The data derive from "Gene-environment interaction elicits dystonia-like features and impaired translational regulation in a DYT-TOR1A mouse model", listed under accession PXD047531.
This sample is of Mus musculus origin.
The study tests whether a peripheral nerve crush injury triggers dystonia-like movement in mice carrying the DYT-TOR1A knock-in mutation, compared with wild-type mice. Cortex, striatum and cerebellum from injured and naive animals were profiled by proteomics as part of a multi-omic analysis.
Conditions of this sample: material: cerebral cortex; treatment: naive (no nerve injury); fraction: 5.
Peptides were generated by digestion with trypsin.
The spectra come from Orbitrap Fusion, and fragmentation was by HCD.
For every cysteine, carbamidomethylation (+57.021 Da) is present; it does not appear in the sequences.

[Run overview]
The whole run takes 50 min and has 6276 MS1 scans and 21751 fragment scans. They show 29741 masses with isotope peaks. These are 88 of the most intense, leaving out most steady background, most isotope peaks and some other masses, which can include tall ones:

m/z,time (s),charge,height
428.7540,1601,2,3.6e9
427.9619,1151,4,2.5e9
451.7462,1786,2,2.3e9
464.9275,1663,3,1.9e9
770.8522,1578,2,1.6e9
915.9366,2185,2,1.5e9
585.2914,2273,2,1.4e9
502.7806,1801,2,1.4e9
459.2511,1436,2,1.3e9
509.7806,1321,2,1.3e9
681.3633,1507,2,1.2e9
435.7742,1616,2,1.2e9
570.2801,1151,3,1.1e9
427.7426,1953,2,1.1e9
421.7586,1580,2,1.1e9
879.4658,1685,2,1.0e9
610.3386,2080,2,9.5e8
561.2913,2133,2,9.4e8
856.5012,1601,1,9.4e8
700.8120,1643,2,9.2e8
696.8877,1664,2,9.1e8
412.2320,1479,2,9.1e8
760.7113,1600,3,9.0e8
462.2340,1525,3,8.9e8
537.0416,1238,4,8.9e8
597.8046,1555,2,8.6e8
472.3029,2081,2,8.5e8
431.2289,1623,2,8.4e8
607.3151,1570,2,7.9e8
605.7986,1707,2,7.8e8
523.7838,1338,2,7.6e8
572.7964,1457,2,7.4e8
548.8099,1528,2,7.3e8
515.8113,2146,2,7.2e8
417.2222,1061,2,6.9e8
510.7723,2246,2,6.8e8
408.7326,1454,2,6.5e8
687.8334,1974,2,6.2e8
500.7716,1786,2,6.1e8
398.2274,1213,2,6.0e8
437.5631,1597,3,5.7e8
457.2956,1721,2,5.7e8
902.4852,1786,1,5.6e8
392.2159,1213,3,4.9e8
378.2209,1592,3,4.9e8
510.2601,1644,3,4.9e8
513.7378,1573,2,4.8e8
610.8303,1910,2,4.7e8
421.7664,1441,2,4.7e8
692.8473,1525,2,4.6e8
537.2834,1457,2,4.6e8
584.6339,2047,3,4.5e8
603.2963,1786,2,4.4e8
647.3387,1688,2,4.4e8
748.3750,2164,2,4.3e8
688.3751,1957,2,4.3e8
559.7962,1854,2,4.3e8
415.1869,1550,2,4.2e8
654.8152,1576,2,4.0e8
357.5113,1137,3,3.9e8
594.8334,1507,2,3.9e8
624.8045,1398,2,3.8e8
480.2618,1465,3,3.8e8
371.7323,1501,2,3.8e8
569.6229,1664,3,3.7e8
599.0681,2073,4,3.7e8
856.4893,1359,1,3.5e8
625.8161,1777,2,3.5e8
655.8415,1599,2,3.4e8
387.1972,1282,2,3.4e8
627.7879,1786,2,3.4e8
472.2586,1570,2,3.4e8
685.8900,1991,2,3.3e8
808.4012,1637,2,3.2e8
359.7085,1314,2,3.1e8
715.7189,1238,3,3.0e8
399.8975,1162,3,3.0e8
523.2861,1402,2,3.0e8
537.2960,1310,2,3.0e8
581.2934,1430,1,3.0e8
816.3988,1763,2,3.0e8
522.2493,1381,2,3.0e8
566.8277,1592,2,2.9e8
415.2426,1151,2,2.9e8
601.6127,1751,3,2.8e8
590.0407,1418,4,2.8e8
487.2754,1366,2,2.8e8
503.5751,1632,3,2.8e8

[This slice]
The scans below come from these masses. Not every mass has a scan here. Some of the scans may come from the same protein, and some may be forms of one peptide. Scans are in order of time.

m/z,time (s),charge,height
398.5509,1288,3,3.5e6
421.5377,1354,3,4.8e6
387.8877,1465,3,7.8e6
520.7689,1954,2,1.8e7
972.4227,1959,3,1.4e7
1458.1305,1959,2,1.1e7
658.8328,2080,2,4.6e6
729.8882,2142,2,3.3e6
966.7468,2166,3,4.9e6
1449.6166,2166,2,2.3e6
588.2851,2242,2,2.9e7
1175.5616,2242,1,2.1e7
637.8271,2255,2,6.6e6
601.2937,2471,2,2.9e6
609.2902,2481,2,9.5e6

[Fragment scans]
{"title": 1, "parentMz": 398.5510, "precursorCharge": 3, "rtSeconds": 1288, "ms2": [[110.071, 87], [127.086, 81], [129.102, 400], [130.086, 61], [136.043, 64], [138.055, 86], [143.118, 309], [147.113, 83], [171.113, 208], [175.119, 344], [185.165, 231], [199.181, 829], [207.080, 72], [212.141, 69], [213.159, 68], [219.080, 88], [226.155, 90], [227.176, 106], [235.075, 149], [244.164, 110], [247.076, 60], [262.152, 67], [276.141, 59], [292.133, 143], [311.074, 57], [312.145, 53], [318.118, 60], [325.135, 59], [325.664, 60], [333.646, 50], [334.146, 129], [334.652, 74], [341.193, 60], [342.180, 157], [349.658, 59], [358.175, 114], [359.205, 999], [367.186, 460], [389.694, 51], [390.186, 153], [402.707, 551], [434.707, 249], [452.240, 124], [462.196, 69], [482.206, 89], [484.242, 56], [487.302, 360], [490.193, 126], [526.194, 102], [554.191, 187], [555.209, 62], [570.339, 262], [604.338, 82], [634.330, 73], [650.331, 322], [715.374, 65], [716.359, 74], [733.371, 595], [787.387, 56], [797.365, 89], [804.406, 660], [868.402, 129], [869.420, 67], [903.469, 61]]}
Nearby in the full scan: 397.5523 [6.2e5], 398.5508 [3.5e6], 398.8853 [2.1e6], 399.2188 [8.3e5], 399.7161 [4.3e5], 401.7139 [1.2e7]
Likeliest peptide: LIVAM(+15.99)M(+31.99)KPSR (very likely, 90%)
Assigned peaks: 359.205 = y3, 199.181 = a2, 804.406 = y7-64, 733.371 = y6-64, 402.707 = y7-64^2, 487.302 = y4, 175.119 = y1, 650.331 = y5, 434.707 = y7^2, 342.180 = y3-17, 390.186 = y6-18^2, 868.402 = y7, 452.240 = y8-64^2, 227.176 = b2, 797.365 = y6, 262.152 = y2, 903.469 = y8-64, 341.193 = y3-18, 484.242 = y8^2

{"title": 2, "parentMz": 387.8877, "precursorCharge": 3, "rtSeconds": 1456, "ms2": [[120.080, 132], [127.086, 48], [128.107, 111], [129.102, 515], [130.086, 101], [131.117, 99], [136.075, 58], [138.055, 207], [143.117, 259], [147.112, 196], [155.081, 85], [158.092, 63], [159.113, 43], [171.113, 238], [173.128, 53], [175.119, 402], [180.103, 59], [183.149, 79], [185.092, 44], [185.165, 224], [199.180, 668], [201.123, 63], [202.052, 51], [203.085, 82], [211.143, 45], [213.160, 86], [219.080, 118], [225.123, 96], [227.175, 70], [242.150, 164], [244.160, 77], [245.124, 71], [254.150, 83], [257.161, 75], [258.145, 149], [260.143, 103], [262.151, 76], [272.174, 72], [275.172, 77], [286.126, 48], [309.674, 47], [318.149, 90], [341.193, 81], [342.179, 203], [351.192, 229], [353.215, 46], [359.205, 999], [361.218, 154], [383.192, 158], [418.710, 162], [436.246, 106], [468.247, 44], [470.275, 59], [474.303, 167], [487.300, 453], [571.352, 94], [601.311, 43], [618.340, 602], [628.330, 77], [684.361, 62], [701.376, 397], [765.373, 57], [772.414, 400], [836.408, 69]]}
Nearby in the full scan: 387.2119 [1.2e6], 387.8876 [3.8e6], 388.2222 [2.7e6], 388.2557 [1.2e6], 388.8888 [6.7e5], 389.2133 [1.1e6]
Against scan 1, this peptide measures about 31.99 Da lighter. The peaks in common include scan 1's b2, y1, y2, y3 and y4. Shifted by that mass, divided by the ion's charge: scan 1's y5 to 618.340, y6 to 765.373, y7 to 836.408, y7^2 to 418.710, y8^2 to 468.247.
Likeliest peptide: LIVAM(+15.99)MKPSR (near certain, 99%)
Assigned peaks: 359.205 = y3, 199.180 = a2, 618.340 = y5, 487.300 = y4, 175.119 = y1, 772.414 = y7-64, 701.376 = y6-64, 143.117 = internal VA-28, 171.113 = internal VA, 351.192 = y6-64^2, 185.165 = internal IV-28, 342.179 = y3-17, 418.710 = y7^2, 383.192 = y6^2, 219.080 = internal AM(+15.99), 436.246 = y8-64^2, 260.143 = internal MK, 318.149 = internal VAM(+15.99), 213.160 = internal IV, 341.193 = y3-18, 262.151 = y2, 245.124 = y2-17, 227.175 = b2, 836.408 = y7, 158.092 = y1-17, 470.275 = y4-17, 180.103 = y3^2, 765.373 = y6, 309.674 = y5^2, 468.247 = y8^2, 185.092 = internal PS, 601.311 = y5-17

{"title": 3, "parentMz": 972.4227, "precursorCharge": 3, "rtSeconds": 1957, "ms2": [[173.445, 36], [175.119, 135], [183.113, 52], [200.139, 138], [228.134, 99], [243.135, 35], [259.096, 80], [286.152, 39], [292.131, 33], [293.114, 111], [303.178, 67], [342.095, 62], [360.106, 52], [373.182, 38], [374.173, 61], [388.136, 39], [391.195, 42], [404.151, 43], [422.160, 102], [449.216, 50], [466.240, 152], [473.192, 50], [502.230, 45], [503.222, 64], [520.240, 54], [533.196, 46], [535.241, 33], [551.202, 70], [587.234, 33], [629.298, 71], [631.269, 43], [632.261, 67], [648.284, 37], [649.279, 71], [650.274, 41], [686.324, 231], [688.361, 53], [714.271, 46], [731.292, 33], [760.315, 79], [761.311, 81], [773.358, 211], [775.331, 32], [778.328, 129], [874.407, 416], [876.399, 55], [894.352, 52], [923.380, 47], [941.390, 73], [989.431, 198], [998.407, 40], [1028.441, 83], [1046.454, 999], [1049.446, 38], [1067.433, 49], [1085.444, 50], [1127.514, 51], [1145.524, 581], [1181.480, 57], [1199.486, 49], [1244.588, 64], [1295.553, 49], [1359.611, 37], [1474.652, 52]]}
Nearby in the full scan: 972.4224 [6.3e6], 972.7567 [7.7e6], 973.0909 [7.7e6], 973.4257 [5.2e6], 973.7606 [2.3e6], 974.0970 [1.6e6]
Likeliest peptide: QVYEEEYGSNLEDDVVGDTSGYYQR (near certain, 99%)
Assigned peaks: 1046.454 = y9, 1145.524 = y10, 874.407 = y7, 686.324 = y5, 773.358 = y6, 989.431 = y8, 466.240 = y3, 200.139 = a2, 175.119 = y1, 778.328 = b6, 293.114 = internal YE, 228.134 = b2, 1028.441 = y9-18, 760.315 = b6-18, 941.390 = b7, 649.279 = b5, 629.298 = y4, 551.202 = internal YEEE, 303.178 = y2, 632.261 = b5-17, 1244.588 = y11, 342.095 = internal EDD-18, 374.173 = b3-17, 1181.480 = b10-18, 520.240 = b4, 1474.652 = y13, 360.106 = internal EDD, 1127.514 = y10-18, 1085.444 = b9, 449.216 = y3-17, 1067.433 = b9-18, 1199.486 = b10, 1295.553 = b11-17, 923.380 = b7-18, 502.230 = b4-18, 631.269 = b5-18, 391.195 = b3, 998.407 = b8, 286.152 = y2-17, 388.136 = internal EEE, 373.182 = b3-18, 1359.611 = y12, 243.135 = internal LE, 292.131 = internal YQ

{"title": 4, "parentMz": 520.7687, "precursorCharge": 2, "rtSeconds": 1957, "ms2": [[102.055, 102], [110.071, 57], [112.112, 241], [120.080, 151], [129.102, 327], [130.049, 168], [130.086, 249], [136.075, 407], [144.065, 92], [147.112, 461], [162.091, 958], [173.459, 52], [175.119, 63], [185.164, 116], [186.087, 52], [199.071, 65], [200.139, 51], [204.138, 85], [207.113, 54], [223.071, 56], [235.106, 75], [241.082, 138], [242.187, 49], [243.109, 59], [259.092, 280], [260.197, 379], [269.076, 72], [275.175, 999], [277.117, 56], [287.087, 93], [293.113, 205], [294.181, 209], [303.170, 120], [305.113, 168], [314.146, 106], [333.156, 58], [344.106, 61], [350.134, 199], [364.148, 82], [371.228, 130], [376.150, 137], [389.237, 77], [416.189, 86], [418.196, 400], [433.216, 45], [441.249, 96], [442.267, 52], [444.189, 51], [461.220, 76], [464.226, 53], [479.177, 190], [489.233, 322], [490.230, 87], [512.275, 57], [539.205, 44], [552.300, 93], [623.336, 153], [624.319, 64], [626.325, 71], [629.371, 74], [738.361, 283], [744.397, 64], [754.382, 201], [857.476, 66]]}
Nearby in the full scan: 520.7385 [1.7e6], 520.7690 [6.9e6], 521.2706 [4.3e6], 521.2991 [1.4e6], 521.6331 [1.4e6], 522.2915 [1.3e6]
Likeliest peptide: (+26.02)-LYDAYELK (very likely, 90%)
Assigned peaks: 275.175 = a2, 147.112 = y1, 136.075 = immonium Y, 418.196 = b3, 260.197 = y2, 129.102 = y1-18, 489.233 = b4, 738.361 = y6, 130.086 = y1-17, 112.112 = a1, 293.113 = internal YE, 350.134 = internal YDA, 479.177 = internal DAYE, 623.336 = y5, 371.228 = y3-18, 303.170 = b2, 102.055 = immonium E, 552.300 = y4, 364.148 = internal AYE, 389.237 = y3, 235.106 = internal AY, 207.113 = internal AY-28, 242.187 = y2-18

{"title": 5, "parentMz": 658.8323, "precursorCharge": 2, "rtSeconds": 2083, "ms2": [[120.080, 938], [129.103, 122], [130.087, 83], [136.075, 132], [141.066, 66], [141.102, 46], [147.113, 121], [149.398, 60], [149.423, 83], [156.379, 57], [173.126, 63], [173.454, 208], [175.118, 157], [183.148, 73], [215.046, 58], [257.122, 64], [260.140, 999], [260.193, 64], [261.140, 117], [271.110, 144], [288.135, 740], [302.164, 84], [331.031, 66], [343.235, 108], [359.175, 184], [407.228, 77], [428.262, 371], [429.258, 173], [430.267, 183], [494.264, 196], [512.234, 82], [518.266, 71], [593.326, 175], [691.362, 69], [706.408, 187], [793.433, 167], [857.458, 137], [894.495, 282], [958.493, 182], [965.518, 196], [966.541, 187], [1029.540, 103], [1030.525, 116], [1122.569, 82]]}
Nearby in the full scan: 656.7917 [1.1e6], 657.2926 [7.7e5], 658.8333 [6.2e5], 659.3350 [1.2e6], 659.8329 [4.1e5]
Likeliest peptide: (+26.02)-NFATSLYSM(+15.99)IK (likely, 80%); alternatively something unlisted (long shot, 20%)
Assigned peaks: 260.140 = a2, 120.080 = immonium F, 288.135 = b2, 894.495 = y8-64, 494.264 = y4, 359.175 = b3, 430.267 = y4-64, 958.493 = y8, 593.326 = y5-64, 271.110 = b2-17, 857.458 = y7, 136.075 = immonium Y, 129.103 = y1-18, 147.113 = y1, 343.235 = y3-64, 1029.540 = y9, 130.087 = y1-17, 407.228 = y3, 141.066 = b1, 260.193 = y2

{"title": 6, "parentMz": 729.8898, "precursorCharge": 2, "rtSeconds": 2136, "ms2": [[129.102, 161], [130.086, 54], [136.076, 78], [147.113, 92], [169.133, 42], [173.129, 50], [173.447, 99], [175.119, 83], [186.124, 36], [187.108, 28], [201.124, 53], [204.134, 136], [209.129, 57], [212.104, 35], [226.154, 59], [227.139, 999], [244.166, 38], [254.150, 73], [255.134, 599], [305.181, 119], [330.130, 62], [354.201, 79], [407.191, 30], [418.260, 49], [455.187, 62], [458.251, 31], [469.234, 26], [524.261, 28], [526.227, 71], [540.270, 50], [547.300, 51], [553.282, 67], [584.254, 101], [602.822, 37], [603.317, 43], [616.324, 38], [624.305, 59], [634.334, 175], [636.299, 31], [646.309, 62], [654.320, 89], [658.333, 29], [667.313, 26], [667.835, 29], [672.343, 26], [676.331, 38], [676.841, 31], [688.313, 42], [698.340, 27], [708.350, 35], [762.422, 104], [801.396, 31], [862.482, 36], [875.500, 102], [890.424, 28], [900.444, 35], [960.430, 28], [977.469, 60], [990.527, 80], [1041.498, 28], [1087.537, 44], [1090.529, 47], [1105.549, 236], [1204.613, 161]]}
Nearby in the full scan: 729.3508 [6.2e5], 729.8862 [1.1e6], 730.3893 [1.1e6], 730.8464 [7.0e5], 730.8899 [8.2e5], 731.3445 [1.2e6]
Likeliest peptide: (+26.02)-DLVDDLKSELTGK (very likely, 85%); alternatively something unlisted (long shot, 15%)
Assigned peaks: 227.139 = a2, 255.134 = b2, 634.334 = y6, 129.102 = y1-18, 204.134 = y2, 305.181 = y3, 762.422 = y7, 584.254 = b5, 147.113 = y1, 354.201 = b3, 553.282 = y10^2, 330.130 = internal VDD, 130.086 = y1-17, 547.300 = y5, 418.260 = y4, 616.324 = y6-18, 602.822 = y11^2, 186.124 = y2-18, 1041.498 = b9, 187.108 = y2-17, 469.234 = b4

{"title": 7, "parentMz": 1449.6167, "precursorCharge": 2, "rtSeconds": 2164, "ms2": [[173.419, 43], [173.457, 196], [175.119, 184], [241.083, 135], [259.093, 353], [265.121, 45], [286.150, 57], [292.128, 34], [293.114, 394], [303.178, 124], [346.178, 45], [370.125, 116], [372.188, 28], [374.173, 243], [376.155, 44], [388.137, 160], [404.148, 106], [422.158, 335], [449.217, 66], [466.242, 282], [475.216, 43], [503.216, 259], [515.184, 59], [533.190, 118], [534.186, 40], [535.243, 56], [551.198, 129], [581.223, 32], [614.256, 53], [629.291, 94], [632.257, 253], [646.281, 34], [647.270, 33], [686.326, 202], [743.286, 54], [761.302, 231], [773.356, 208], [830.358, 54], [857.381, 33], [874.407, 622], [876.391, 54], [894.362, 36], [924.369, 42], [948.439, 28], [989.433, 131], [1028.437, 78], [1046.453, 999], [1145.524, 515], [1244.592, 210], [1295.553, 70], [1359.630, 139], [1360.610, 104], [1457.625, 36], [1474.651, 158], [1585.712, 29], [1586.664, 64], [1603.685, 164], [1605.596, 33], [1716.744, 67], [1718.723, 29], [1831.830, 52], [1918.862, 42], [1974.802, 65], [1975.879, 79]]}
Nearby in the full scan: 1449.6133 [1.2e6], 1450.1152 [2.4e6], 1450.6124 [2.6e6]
Against scan 3, this peptide measures about 17.03 Da lighter. The peaks in common include scan 3's y6, y7, y8, y9, y10, y11, y12 and y13. Shifted by that mass: scan 3's b3 to 374.173, b4 to 503.216, b5 to 632.257, b6 to 761.302, b7 to 924.369.
Likeliest peptide: (-17.03)-QVYEEEYGSNLEDDVVGDTSGYYQR (near certain, 99%)
Assigned peaks: 1046.453 = y9, 874.407 = y7, 1145.524 = y10, 293.114 = internal YE, 259.093 = internal EE, 422.158 = internal YEE, 466.242 = y3, 503.216 = b4, 632.257 = b5, 374.173 = b3, 761.302 = b6, 1244.592 = y11, 773.356 = y6, 686.326 = y5, 175.119 = y1, 1603.685 = y14, 388.137 = internal EEE, 1474.651 = y13, 1359.630 = y12, 241.083 = internal EE-18, 989.433 = y8, 551.198 = internal YEEE, 303.178 = y2, 370.125 = internal EEE-18, 404.148 = internal YEE-18, 1028.437 = y9-18, 1295.553 = b11, 449.217 = y3-17, 1586.664 = y14-17, 286.150 = y2-17, 743.286 = b6-18, 614.256 = b5-18, 346.178 = a3, 265.121 = internal YE-28, 475.216 = a4, 924.369 = b7, 1457.625 = y13-17, 292.128 = internal YQ, 857.381 = y7-17, 372.188 = internal GSNL

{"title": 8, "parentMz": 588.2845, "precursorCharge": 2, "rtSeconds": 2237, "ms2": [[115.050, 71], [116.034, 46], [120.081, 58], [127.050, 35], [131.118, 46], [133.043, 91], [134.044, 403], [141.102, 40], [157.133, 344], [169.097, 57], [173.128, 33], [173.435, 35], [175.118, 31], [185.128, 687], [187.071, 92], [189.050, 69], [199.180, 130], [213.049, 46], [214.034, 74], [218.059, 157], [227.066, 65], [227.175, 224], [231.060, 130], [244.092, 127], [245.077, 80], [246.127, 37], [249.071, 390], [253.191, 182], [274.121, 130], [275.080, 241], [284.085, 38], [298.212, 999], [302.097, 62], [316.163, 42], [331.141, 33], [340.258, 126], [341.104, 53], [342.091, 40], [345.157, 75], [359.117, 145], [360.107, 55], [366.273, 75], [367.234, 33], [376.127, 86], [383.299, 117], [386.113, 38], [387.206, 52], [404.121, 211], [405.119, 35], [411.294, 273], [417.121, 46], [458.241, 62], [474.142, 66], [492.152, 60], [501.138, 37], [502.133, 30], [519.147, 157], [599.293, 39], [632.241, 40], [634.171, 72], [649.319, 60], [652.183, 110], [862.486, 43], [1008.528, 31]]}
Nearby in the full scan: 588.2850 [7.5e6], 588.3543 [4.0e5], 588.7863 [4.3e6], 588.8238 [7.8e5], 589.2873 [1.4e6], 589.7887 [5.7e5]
Likeliest peptide: ALLLLCGGEDD (near certain, 99%)
Assigned peaks: 298.212 = b3, 185.128 = b2, 134.044 = y1, 249.071 = y2, 157.133 = a2, 411.294 = b4, 275.080 = internal CGG, 227.175 = internal LL, 404.121 = internal CGGE, 218.059 = internal CG, 359.117 = internal GGED, 199.180 = internal LL-28, 274.121 = internal LC, 231.060 = y2-18, 244.092 = internal GGE, 340.258 = internal LLL, 383.299 = a4, 652.183 = y6, 187.071 = internal GE, 133.043 = immonium C(cam), 245.077 = internal ED, 634.171 = y6-18, 115.050 = internal GG, 474.142 = y5-18, 227.066 = internal ED-18, 302.097 = internal GED, 492.152 = y5, 360.107 = y3-18, 387.206 = internal LLC, 116.034 = y1-18, 417.121 = y4-18, 284.085 = internal GED-18, 246.127 = internal LC-28, 331.141 = internal LCG

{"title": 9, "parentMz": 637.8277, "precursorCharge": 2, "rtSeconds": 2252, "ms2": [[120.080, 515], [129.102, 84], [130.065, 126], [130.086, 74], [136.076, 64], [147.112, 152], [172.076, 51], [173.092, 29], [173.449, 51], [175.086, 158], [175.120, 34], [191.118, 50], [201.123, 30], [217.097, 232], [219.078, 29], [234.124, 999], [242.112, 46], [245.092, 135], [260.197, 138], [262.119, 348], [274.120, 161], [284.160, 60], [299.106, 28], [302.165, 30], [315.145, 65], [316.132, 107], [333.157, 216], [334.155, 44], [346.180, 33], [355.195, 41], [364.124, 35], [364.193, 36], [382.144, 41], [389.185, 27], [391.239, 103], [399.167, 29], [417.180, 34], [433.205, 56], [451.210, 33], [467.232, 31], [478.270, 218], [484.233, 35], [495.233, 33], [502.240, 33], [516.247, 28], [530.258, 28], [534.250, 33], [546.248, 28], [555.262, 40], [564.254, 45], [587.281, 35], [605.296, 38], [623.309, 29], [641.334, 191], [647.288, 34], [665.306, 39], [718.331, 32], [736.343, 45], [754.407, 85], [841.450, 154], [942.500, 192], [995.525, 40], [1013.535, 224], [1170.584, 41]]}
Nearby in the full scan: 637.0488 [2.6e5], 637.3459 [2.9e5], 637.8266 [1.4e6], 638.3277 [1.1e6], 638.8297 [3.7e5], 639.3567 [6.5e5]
Likeliest peptide: NFATSLYSMIK (near certain, 99%)
Assigned peaks: 234.124 = a2, 120.080 = immonium F, 262.119 = b2, 1013.535 = y9, 478.270 = y4, 333.157 = b3, 942.500 = y8, 641.334 = y5, 841.450 = y7, 147.112 = y1, 260.197 = y2, 245.092 = b2-17, 316.132 = b3-17, 391.239 = y3, 129.102 = y1-18, 130.086 = y1-17, 315.145 = b3-18, 136.076 = immonium Y, 382.144 = internal YSM, 995.525 = y9-18, 417.180 = b4-17, 201.123 = internal SL, 173.092 = internal AT

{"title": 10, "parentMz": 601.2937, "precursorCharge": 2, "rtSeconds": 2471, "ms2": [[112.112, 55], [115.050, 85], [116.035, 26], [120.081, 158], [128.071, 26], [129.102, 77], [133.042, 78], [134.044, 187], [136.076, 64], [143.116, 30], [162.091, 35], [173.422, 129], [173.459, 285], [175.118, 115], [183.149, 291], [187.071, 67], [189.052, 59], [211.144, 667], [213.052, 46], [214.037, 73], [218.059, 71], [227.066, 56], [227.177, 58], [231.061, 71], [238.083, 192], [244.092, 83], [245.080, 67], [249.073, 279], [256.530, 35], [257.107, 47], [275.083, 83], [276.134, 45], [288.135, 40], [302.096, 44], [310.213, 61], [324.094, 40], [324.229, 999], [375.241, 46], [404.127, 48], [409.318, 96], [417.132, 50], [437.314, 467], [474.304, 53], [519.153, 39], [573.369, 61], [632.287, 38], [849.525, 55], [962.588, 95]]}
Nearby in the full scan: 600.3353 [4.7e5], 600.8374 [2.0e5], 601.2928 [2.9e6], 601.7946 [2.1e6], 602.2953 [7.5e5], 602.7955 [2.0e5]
Against scan 8, the neutral mass is about 26.02 Da heavier. The peaks in common include that scan's y1 and y2. Shifted by that mass: that scan's b2 to 211.144, b3 to 324.229, b4 to 437.314.
Likeliest peptide: (+26.02)-ALLLLCGGEDD (very likely, 90%)
Assigned peaks: 324.229 = b3, 211.144 = b2, 437.314 = b4, 183.149 = a2, 249.073 = y2, 134.044 = y1, 409.318 = a4, 115.050 = internal GG, 275.083 = internal CGG, 244.092 = internal GGE, 133.042 = immonium C(cam), 231.061 = y2-18, 218.059 = internal CG, 245.080 = internal ED, 187.071 = internal GE, 227.177 = internal LL, 227.066 = internal ED-18, 417.132 = y4-18, 404.127 = internal CGGE, 116.035 = y1-18

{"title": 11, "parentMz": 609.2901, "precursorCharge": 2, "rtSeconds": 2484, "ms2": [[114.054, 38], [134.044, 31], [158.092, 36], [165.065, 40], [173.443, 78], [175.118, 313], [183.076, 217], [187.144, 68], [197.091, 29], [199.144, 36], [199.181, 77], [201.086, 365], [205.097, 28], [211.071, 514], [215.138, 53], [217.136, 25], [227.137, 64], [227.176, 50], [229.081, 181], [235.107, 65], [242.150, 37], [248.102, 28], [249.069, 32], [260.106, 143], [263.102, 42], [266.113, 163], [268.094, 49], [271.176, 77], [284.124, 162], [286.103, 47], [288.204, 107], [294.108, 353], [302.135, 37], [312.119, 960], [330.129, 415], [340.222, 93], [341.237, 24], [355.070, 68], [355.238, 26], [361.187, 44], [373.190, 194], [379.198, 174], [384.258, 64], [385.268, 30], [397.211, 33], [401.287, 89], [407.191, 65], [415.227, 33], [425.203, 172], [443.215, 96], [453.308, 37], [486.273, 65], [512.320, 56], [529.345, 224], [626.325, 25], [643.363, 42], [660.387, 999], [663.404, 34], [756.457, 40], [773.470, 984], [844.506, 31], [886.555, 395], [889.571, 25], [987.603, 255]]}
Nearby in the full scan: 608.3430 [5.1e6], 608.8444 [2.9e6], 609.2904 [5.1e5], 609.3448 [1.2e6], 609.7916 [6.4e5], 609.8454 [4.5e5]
Likeliest peptide: (+42.01)-ALLLLCGGEDD (long shot, 30%); alternatively something unlisted (likely, 70%)
Assigned peaks: 340.222 = b3, 227.137 = b2, 114.054 = b1, 453.308 = b4, 199.144 = a2, 249.069 = y2, 134.044 = y1

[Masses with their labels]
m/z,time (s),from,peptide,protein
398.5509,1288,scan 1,LIVAM(+15.99)M(+31.99)KPSR,Anxa5
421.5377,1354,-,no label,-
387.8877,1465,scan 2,LIVAM(+15.99)MKPSR,Anxa5
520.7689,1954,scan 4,(+26.02)-LYDAYELK,Anxa5
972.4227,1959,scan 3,QVYEEEYGSNLEDDVVGDTSGYYQR,Anxa5
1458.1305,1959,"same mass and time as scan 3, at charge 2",QVYEEEYGSNLEDDVVGDTSGYYQR,Anxa5
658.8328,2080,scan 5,(+26.02)-NFATSLYSM(+15.99)IK (uncertain),"Anxa5, if the peptide is right"
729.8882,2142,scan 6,(+26.02)-DLVDDLKSELTGK,Anxa5
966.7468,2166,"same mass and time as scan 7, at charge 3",(-17.03)-QVYEEEYGSNLEDDVVGDTSGYYQR,Anxa5
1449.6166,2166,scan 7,(-17.03)-QVYEEEYGSNLEDDVVGDTSGYYQR,Anxa5
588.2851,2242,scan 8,ALLLLCGGEDD,Anxa5
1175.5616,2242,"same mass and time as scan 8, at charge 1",ALLLLCGGEDD,Anxa5
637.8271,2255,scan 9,NFATSLYSMIK,Anxa5
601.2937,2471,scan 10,(+26.02)-ALLLLCGGEDD,Anxa5
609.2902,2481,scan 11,(+42.01)-ALLLLCGGEDD (only a guess),"Anxa5, if the peptide is right"

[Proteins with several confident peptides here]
- Scans 1, 2, 3, 4, 6, 7, 8, 9 and 10: 6 peptides of Annexin A5 (Anxa5, P48036). These scans cover residues 62-74, 78-95, 125-149, 289-299 and 309-319 of its 319 residues. Scans 5 and 11 may belong here too.